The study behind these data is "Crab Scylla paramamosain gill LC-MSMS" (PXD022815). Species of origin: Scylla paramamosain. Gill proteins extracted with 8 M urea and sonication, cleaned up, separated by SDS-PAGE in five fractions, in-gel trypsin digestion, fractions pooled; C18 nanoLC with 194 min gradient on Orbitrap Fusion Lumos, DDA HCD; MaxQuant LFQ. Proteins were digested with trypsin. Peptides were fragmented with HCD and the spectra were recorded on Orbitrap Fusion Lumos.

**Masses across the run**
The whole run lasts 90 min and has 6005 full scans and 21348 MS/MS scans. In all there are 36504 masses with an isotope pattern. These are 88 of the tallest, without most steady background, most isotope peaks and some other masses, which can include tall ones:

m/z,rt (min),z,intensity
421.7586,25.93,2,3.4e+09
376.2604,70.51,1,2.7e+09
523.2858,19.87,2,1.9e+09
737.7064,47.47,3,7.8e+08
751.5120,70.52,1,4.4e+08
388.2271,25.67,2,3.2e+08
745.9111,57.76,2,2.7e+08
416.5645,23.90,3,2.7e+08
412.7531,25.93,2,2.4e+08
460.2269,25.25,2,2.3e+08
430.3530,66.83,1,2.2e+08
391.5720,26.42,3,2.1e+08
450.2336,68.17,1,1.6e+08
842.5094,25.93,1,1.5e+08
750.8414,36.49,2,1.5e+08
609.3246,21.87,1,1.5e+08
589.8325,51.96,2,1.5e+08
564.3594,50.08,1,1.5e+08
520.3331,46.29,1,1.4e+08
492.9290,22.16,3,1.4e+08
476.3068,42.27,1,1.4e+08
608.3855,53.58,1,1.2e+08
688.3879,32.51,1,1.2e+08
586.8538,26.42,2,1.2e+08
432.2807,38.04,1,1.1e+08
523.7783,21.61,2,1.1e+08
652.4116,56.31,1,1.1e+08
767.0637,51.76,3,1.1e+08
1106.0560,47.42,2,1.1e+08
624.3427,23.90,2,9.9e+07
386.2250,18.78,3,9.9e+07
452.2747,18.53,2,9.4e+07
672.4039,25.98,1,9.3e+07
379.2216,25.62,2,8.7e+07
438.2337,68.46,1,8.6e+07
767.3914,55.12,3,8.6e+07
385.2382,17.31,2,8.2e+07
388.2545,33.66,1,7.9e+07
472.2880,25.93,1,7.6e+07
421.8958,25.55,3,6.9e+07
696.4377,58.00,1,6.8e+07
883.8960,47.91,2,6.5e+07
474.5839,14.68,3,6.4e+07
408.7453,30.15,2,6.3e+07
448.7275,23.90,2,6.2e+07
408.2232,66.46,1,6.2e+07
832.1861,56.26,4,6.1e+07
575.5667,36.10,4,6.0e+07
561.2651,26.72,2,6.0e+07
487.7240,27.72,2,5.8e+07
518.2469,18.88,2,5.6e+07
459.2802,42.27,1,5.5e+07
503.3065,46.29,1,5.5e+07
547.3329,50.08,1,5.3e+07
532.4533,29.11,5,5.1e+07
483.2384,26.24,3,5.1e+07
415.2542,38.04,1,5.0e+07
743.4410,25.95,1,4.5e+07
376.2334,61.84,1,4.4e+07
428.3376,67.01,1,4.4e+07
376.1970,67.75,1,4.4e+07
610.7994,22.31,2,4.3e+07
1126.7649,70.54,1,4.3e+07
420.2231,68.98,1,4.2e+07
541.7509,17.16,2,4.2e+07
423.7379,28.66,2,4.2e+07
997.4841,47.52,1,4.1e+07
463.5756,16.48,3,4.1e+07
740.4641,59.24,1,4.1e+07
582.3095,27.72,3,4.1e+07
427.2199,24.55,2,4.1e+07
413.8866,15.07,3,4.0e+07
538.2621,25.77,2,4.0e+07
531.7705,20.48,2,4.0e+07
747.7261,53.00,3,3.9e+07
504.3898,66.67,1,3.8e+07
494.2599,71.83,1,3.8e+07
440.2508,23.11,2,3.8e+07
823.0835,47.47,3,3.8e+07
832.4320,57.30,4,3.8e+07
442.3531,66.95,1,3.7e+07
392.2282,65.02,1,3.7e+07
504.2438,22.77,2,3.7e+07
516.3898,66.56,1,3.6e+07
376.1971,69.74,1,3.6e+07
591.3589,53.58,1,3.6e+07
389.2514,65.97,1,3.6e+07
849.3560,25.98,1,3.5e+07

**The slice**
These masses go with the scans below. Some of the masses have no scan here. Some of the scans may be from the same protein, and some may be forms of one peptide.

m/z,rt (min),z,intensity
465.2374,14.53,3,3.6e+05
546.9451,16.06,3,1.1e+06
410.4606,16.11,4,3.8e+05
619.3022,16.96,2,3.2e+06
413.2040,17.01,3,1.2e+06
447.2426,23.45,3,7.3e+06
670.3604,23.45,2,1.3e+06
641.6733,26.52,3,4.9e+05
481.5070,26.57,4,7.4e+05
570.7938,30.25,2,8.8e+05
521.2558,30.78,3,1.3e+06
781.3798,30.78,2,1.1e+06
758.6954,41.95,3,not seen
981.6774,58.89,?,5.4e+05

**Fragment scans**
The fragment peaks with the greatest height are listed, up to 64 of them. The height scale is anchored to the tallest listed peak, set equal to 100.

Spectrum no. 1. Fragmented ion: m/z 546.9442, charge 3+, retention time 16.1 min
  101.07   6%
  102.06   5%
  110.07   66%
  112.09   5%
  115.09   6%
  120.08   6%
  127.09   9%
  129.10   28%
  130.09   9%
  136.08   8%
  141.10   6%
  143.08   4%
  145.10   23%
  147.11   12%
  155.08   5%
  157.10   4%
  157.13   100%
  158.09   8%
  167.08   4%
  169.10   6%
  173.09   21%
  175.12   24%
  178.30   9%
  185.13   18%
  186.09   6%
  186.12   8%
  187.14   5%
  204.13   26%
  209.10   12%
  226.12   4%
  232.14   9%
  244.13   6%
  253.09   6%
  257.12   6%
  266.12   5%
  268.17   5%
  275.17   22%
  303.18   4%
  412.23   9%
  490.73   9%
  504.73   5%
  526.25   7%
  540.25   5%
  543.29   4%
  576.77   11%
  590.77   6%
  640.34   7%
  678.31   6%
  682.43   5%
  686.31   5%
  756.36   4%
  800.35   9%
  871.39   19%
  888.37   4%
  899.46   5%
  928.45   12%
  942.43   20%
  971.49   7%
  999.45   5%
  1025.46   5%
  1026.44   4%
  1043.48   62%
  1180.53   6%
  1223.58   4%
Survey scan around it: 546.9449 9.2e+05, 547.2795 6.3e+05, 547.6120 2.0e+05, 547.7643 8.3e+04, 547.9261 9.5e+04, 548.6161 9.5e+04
Marked peaks: y1 +K at 147.11; y2 +G at 204.13; y3 +A at 275.17; y4 +H at 412.23; b2 +AI at 185.13; y1-18 at 129.10; y1-17 at 130.09; y2-18 at 186.12; b3-18 at 268.17; a2 at 157.13; TAA-18 internal at 226.12; TAA internal at 244.13; AAN internal at 257.12; HAG internal at 266.12; imm H at 110.07; imm R-17 at 112.09
Candidate: AITAANAIRDDDHAGK
Chance of being right: 90%
Protein: Gelsolin-like domain-containing protein (O3P69_013724, A0AAW0SQM4)

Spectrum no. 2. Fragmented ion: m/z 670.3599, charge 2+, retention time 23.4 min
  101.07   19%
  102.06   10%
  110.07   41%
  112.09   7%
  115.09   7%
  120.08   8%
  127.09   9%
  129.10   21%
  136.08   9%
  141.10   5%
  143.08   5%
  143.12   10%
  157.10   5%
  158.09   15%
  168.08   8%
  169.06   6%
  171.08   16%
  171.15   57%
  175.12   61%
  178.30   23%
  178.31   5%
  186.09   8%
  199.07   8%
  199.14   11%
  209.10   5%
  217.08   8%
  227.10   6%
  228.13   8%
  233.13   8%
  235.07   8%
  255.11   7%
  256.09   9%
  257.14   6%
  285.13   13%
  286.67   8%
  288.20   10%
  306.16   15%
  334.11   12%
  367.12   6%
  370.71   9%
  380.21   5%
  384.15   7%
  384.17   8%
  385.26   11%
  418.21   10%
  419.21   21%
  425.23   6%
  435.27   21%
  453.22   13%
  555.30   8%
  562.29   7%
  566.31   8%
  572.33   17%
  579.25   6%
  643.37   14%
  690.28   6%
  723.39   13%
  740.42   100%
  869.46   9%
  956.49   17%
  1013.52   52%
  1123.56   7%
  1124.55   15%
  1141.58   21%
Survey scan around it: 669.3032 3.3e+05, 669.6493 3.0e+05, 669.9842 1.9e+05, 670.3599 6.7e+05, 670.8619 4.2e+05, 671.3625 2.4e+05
Marked peaks: y1 +R at 175.12; y2 +L at 288.20; y3 +F at 435.27; y4 +H at 572.33; y5 +A at 643.37; y6 +P at 740.42; y6^2 at 370.71; y7 +E at 869.46; y8 +S at 956.49; y9 +G at 1013.52; y10 +Q at 1141.58; b2 +VV at 199.14; b9^2 at 453.22; y1-17 at 158.09; y4-17 at 555.30; y6-17 at 723.39; y10-18 at 1123.56; y10-17 at 1124.55; y10-18^2 at 562.29; a2 at 171.15; QG internal at 186.09; SE-18 internal at 199.07; AH internal at 209.10; SE internal at 217.08; EP internal at 227.10; VQ internal at 228.13; HF-28 internal at 257.14; HF internal at 285.13; PAH internal at 306.16; PAHFL internal at 566.31; imm Q at 101.07; imm E at 102.06; imm H at 110.07; imm R-17 at 112.09; imm F at 120.08
Candidate: VVQGSEPAHFLR
Chance of being right: 99%
Protein: Gelsolin-like domain-containing protein (O3P69_013724, A0AAW0SQM4)

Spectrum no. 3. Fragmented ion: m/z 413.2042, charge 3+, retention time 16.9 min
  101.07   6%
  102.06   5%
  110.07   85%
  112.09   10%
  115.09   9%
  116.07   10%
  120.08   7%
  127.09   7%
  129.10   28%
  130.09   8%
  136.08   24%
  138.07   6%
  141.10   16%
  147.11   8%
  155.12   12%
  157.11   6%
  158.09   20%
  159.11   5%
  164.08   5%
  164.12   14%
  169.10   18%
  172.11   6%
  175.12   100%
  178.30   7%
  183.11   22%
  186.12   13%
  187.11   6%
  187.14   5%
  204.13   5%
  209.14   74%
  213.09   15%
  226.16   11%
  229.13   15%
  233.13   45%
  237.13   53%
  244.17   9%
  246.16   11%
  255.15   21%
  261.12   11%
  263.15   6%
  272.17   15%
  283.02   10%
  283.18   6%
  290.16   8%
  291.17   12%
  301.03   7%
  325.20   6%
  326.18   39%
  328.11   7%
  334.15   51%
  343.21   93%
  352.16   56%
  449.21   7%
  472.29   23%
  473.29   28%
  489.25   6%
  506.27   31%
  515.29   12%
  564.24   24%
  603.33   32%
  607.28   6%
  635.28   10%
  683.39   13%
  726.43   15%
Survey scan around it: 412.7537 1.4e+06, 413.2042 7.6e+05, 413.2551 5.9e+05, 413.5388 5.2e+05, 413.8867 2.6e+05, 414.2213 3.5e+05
Marked peaks: y1 +R at 175.12; y2 +A at 246.16; y3 +P at 343.21; y3^2 at 172.11; y4 +Y at 506.27; y5 +P at 603.33; b2 +HV at 237.13; b3 +D at 352.16; b4 +P at 449.21; b5 +D at 564.24; b6 +A at 635.28; y1-18 at 157.11; y1-17 at 158.09; y2-17 at 229.13; y3-18 at 325.20; y3-17 at 326.18; y4-17 at 489.25; b3-18 at 334.15; a2 at 209.14; a6 at 607.28; AP-28 internal at 141.10; AP internal at 169.10; DP internal at 213.09; PY-28 internal at 233.13; PY internal at 261.12; DPD internal at 328.11; imm H at 110.07; imm R-17 at 112.09; imm Y at 136.08
Candidate: HVDPDAPYPAR
Chance of being right: 99%
Protein: Gelsolin-like domain-containing protein (O3P69_013724, A0AAW0SQM4)

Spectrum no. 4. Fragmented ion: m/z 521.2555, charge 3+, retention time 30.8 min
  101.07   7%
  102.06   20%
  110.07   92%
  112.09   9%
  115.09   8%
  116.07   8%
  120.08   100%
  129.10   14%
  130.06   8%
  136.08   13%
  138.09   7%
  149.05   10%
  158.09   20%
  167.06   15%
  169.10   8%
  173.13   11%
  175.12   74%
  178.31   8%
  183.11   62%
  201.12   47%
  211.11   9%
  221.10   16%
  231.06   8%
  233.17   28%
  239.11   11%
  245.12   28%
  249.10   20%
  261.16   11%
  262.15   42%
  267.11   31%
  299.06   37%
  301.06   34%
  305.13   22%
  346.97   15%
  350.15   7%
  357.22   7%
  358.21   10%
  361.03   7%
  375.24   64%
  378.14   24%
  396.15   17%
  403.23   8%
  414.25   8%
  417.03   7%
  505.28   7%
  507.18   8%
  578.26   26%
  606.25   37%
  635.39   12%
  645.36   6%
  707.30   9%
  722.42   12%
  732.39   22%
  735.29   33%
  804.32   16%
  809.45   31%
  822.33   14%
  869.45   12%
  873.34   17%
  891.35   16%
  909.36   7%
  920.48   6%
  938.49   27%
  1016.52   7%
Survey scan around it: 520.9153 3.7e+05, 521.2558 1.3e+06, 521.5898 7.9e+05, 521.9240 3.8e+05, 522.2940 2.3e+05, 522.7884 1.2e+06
Marked peaks: y1 +R at 175.12; y2 +S at 262.15; y3 +L at 375.24; y5 +LF at 635.39; y6 +S at 722.42; y7 +S at 809.45; y8 +E at 938.49; y1-17 at 158.09; y2-17 at 245.12; y3-18 at 357.22; y3-17 at 358.21; y4-17 at 505.28; y8-18 at 920.48; b2-18 at 211.11; b5-18 at 606.25; b6-18 at 735.29; b7-18 at 822.33; b8-18 at 909.36; a1 at 102.06; a2 at 201.12; LF-28 internal at 233.17; EH-28 internal at 239.11; EH-18 internal at 249.10; LF internal at 261.16; EH internal at 267.11; EEH-18 internal at 378.14; EEH internal at 396.15; imm H at 110.07; imm R-17 at 112.09; imm F at 120.08
Candidate: EVEEHESSLFLSR
Chance of being right: 99%
Protein: Gelsolin-like domain-containing protein (O3P69_013724, A0AAW0SQM4)

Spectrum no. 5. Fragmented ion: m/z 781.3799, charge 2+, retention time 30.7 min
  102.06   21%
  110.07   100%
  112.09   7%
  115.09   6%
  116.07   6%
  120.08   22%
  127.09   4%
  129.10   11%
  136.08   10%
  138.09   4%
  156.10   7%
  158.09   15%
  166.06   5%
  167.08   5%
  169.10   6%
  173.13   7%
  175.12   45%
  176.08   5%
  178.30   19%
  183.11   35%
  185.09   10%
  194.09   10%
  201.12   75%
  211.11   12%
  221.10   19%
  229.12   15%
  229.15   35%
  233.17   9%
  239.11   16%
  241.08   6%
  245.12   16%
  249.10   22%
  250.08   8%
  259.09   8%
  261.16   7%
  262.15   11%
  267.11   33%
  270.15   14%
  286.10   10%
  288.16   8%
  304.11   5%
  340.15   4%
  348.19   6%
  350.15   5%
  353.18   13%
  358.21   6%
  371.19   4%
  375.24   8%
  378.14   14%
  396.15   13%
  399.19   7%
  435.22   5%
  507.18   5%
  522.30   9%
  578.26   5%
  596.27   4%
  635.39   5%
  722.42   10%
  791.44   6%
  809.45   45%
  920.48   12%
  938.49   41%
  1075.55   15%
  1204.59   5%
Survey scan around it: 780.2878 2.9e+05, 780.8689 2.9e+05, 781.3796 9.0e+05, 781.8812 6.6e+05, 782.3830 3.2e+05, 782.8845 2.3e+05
Same neutral mass as scan 4, in a different charge state and at about the same time. Recurring here: scan 4's y1, y2, y3, y5, y6, y7 and y8.
Marked peaks: y1 +R at 175.12; y2 +S at 262.15; y3 +L at 375.24; y4 +F at 522.30; y5 +L at 635.39; y6 +S at 722.42; y7 +S at 809.45; y8 +E at 938.49; y9 +H at 1075.55; y10 +E at 1204.59; b2 +EV at 229.12; y1-17 at 158.09; y2-17 at 245.12; y3-17 at 358.21; y7-18 at 791.44; y8-18 at 920.48; b2-18 at 211.11; b3-18 at 340.15; a1 at 102.06; a2 at 201.12; LF-28 internal at 233.17; EH-28 internal at 239.11; EE-18 internal at 241.08; EH-18 internal at 249.10; EE internal at 259.09; LF internal at 261.16; EH internal at 267.11; SSL-18 internal at 270.15; ESS-18 internal at 286.10; SSL internal at 288.16; ESS internal at 304.11; SLF internal at 348.19; EEH-18 internal at 378.14; EEH internal at 396.15; SSLF internal at 435.22; imm H at 110.07; imm R-17 at 112.09; imm F at 120.08
Candidate: EVEEHESSLFLSR
Chance of being right: 99%
Protein: Gelsolin-like domain-containing protein (O3P69_013724, A0AAW0SQM4)

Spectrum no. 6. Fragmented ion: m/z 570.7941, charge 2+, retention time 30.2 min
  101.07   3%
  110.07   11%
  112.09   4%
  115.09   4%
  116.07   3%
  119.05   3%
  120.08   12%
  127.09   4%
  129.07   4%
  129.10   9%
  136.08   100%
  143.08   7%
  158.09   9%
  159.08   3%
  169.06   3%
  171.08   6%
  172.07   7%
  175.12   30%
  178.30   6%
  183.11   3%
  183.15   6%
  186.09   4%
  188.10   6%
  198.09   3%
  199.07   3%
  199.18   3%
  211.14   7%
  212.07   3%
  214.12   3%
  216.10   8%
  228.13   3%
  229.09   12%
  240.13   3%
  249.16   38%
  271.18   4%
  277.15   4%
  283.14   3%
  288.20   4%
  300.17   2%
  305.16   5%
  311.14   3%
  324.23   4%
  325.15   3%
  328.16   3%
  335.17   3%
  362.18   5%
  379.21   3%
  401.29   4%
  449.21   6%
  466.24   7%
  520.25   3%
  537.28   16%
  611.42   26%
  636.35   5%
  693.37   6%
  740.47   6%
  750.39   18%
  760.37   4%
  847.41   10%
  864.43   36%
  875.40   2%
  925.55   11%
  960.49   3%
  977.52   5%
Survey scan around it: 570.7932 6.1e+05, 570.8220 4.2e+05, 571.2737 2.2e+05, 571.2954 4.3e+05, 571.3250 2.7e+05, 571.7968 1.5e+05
Marked peaks: y1 +R at 175.12; y3 +GF at 379.21; y4 +S at 466.24; y5 +A at 537.28; y6 +V at 636.35; y7 +G at 693.37; y8 +G at 750.39; y9 +N at 864.43; y10 +L at 977.52; b2 +YL at 277.15; y1-17 at 158.09; y2-17 at 305.16; y3-17 at 362.18; y4-17 at 449.21; y5-17 at 520.25; y9-17 at 847.41; y10-17 at 960.49; a2 at 249.16; AS internal at 159.08; NG internal at 172.07; GGV internal at 214.12; LN internal at 228.13; NGG internal at 229.09; NGGV internal at 328.16; imm R-17 at 112.09; imm F at 120.08; imm Y at 136.08
Candidate: YLNGGVASGFR
Chance of being right: 99%
Protein: Gelsolin-like domain-containing protein (O3P69_013724, A0AAW0SQM4)
Likely also present: NTGQEPIILR (2+, m/z 570.82): b2 at 216.10; y2 at 288.20; y3 at 401.29; y5 at 611.42; y6 at 740.47; y8 at 925.55

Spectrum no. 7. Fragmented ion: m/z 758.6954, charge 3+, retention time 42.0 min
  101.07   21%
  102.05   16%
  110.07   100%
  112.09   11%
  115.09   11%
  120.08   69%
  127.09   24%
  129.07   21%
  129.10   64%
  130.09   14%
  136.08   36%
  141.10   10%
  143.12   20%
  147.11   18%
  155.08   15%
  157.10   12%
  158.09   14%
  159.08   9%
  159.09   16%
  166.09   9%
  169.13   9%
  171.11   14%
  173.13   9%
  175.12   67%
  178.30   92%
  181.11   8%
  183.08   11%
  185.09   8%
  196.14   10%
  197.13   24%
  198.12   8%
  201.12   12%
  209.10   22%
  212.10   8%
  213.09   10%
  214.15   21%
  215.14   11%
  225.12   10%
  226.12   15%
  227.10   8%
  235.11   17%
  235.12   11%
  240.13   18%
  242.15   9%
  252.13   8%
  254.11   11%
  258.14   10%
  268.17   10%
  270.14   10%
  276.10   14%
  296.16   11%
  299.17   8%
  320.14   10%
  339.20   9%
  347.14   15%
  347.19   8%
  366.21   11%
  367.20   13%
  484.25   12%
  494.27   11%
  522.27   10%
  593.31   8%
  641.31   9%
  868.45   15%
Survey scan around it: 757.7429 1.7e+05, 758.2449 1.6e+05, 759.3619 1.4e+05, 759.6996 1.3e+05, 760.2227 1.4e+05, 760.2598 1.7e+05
Marked peaks: y1 +K at 147.11; y3 +AE at 347.19; y4 +H at 484.25; y5^2 +L at 299.17; y8 +PSS at 868.45; b2 +QI at 242.15; y1-18 at 129.10; y1-17 at 130.09; y2-18 at 258.14; b2-17 at 225.12; b3-17 at 296.16; b4-18 at 366.21; b4-17 at 367.20; b6-18 at 641.31; a1 at 101.07; a2 at 214.15; AM(ox)Q internal at 347.14; PSSLH internal at 522.27; PSSLHA internal at 593.31; imm E at 102.05; imm H at 110.07; imm F at 120.08
Candidate: QIAAM(ox)QAVEADFDPSSLHAEK
Chance of being right: 90%
Protein: Gelsolin-like domain-containing protein (O3P69_013724, A0AAW0SQM4)

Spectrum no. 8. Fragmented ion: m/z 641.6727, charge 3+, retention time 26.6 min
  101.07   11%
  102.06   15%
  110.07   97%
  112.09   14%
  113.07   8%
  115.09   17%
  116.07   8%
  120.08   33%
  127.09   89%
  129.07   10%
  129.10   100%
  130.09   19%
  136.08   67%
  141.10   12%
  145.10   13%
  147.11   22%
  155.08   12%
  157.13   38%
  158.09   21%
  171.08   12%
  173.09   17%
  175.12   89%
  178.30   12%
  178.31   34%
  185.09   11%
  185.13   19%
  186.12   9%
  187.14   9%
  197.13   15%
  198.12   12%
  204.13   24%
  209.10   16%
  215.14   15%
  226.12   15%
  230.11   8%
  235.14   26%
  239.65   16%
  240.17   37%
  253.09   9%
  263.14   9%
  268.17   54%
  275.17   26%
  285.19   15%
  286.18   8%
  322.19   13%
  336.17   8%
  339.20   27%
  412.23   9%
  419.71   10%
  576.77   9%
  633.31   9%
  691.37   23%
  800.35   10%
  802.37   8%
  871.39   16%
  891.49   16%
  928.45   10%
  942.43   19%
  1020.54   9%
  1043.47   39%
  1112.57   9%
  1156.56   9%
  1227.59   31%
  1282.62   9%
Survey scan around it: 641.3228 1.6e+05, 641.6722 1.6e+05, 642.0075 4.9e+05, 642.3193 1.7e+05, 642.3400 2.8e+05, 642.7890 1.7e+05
Marked peaks: y1 +K at 147.11; y2 +G at 204.13; y3 +A at 275.17; y4 +H at 412.23; y12 at 1282.62; b2 +LK(carb) at 285.19; y1-18 at 129.10; y1-17 at 130.09; y2-18 at 186.12; b2-17 at 268.17; b3-17 at 339.20; AIT internal at 286.18; imm H at 110.07; imm R-17 at 112.09
Candidate: LK(carb)AITAANAIRDDDHAGK
Chance of being right: 35%
Other candidates: (carb)-LKAITAANAIRDDDHAGK [5%]; other [60%]
Protein: Gelsolin-like domain-containing protein (O3P69_013724, A0AAW0SQM4), if the peptide is right

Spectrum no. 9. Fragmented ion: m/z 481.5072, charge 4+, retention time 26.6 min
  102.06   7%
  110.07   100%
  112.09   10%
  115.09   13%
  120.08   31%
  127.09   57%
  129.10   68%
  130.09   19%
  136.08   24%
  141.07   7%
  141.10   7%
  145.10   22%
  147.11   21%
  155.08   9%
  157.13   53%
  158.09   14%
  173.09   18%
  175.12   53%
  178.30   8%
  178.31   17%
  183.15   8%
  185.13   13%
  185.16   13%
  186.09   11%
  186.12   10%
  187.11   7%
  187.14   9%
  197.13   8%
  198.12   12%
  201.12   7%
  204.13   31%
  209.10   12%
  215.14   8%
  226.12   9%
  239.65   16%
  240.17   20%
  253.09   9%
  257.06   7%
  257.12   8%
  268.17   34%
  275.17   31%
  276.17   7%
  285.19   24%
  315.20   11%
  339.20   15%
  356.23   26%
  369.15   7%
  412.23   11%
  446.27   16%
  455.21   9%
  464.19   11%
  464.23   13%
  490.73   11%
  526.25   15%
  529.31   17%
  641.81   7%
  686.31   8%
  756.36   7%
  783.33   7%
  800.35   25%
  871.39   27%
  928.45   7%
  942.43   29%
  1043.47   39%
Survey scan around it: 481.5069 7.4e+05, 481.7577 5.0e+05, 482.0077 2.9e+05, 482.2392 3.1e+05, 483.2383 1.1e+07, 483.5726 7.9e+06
Marked peaks: y1 +K at 147.11; y2 +G at 204.13; y3 +A at 275.17; y4 +H at 412.23; y12^2 at 641.81; b2 +LK(carb) at 285.19; b3 +A at 356.23; y1-18 at 129.10; y1-17 at 130.09; y2-18 at 186.12; y2-17 at 187.11; b2-17 at 268.17; b3-17 at 339.20; AAN internal at 257.12; imm H at 110.07; imm R-17 at 112.09
Candidate: LK(carb)AITAANAIRDDDHAGK
Chance of being right: 35%
Other candidates: other [65%]
Protein: Gelsolin-like domain-containing protein (O3P69_013724, A0AAW0SQM4), if the peptide is right

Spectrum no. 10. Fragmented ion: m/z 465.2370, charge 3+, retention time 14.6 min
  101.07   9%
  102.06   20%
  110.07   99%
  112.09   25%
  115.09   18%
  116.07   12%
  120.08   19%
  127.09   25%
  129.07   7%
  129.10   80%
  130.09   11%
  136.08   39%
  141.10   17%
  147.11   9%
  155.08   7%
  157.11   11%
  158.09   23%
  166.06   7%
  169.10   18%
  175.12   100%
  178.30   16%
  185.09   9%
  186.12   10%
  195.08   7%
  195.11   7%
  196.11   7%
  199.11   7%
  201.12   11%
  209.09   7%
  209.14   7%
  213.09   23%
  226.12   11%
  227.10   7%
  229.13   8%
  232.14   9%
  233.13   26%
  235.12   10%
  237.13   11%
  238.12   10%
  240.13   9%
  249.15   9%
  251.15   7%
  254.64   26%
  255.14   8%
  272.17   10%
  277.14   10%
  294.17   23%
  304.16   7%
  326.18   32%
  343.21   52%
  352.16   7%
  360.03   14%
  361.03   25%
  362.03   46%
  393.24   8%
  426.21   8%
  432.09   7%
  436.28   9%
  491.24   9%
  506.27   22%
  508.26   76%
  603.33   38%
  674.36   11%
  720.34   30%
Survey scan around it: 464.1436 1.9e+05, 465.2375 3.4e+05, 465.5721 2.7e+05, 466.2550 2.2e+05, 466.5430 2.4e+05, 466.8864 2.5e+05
Relative to scan 3, the neutral mass is about 156.10 Da heavier. Recurring here: scan 3's y1, y3, y4 and y5. Moved by the same mass: that scan's b2 to 393.24 (b3 here), b3 to 508.26 (b4 here), b5 to 720.34 (b6 here).
Marked peaks: y1 +R at 175.12; y3 +PA at 343.21; y4 +Y at 506.27; y5 +P at 603.33; y6 +A at 674.36; b2 +RH at 294.17; b3 +V at 393.24; b4 +D at 508.26; b4^2 at 254.64; b6 +PD at 720.34; y1-18 at 157.11; y1-17 at 158.09; y2-17 at 229.13; y3-17 at 326.18; b2-17 at 277.14; b4-17 at 491.24; b6-17^2 at 352.16; AP-28 internal at 141.10; AP internal at 169.10; DP-28 internal at 185.09; HV-28 internal at 209.14; DP internal at 213.09; HV internal at 237.13; imm H at 110.07; imm R-17 at 112.09; imm Y at 136.08
Candidate: RHVDPDAPYPAR
Chance of being right: 99%
Protein: Gelsolin-like domain-containing protein (O3P69_013724, A0AAW0SQM4)

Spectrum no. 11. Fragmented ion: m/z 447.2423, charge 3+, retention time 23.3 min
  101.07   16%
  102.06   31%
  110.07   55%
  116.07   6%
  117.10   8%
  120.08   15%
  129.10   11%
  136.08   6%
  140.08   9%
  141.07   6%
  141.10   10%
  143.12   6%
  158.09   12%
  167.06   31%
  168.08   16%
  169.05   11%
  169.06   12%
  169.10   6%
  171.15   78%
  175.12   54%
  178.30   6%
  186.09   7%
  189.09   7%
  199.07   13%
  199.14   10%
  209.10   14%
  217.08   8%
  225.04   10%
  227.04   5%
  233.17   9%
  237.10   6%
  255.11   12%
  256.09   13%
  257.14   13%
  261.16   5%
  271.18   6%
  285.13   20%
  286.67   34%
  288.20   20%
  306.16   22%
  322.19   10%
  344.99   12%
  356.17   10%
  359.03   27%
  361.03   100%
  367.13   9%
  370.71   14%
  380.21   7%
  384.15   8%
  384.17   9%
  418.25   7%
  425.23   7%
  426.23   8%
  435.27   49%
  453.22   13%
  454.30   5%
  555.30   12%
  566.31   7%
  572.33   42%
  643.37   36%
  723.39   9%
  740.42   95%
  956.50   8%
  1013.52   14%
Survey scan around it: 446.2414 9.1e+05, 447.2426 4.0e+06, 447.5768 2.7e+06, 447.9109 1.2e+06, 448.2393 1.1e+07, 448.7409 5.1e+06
The same neutral mass as scan 2, at another charge and at about the same time. Shared peaks include that scan's y2, y3, y4, y5, y6, y6^2, y8 and y9.
Marked peaks: y1 +R at 175.12; y2 +L at 288.20; y3 +F at 435.27; y4 +H at 572.33; y4^2 at 286.67; y5 +A at 643.37; y5^2 at 322.19; y6 +P at 740.42; y6^2 at 370.71; y8 +SE at 956.50; y9 +G at 1013.52; b2 +VV at 199.14; b9^2 at 453.22; y1-17 at 158.09; y2-17 at 271.18; y3-17 at 418.25; y4-17 at 555.30; y6-17 at 723.39; y7-18^2 at 426.23; a2 at 171.15; PA-28 internal at 141.10; PA internal at 169.10; QG internal at 186.09; SE-28 internal at 189.09; SE-18 internal at 199.07; AH internal at 209.10; SE internal at 217.08; FL-28 internal at 233.17; HF-28 internal at 257.14; FL internal at 261.16; HF internal at 285.13; PAH internal at 306.16; AHF internal at 356.17; PAHFL internal at 566.31; imm Q at 101.07; imm E at 102.06; imm H at 110.07; imm F at 120.08
Candidate: VVQGSEPAHFLR
Chance of being right: 99%
Protein: Gelsolin-like domain-containing protein (O3P69_013724, A0AAW0SQM4)

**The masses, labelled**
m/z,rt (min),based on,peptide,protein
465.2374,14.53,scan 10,RHVDPDAPYPAR,Gelsolin-like domain-containing protein (A0AAW0SQM4)
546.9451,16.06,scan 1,AITAANAIRDDDHAGK,Gelsolin-like domain-containing protein (A0AAW0SQM4)
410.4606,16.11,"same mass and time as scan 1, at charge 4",AITAANAIRDDDHAGK,Gelsolin-like domain-containing protein (A0AAW0SQM4)
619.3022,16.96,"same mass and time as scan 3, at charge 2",HVDPDAPYPAR,Gelsolin-like domain-containing protein (A0AAW0SQM4)
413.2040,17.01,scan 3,HVDPDAPYPAR,Gelsolin-like domain-containing protein (A0AAW0SQM4)
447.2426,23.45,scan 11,VVQGSEPAHFLR,Gelsolin-like domain-containing protein (A0AAW0SQM4)
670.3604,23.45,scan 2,VVQGSEPAHFLR,Gelsolin-like domain-containing protein (A0AAW0SQM4)
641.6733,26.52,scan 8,LK(carb)AITAANAIRDDDHAGK (only a guess),"Gelsolin-like domain-containing protein (A0AAW0SQM4), if the peptide is right"
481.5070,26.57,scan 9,LK(carb)AITAANAIRDDDHAGK (only a guess),"Gelsolin-like domain-containing protein (A0AAW0SQM4), if the peptide is right"
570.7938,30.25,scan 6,YLNGGVASGFR,Gelsolin-like domain-containing protein (A0AAW0SQM4)
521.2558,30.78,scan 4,EVEEHESSLFLSR,Gelsolin-like domain-containing protein (A0AAW0SQM4)
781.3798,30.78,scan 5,EVEEHESSLFLSR,Gelsolin-like domain-containing protein (A0AAW0SQM4)
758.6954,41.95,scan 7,QIAAM(ox)QAVEADFDPSSLHAEK,Gelsolin-like domain-containing protein (A0AAW0SQM4)
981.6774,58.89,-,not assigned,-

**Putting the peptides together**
- Scans 1, 2, 3, 4, 5, 6, 7, 10 and 11: 7 peptides of Gelsolin-like domain-containing protein (O3P69_013724, A0AAW0SQM4). These scans cover residues 93-105, 112-133, 185-200, 367-387 and 489-500 of its 790 residues. Scans 8 and 9 may belong here too.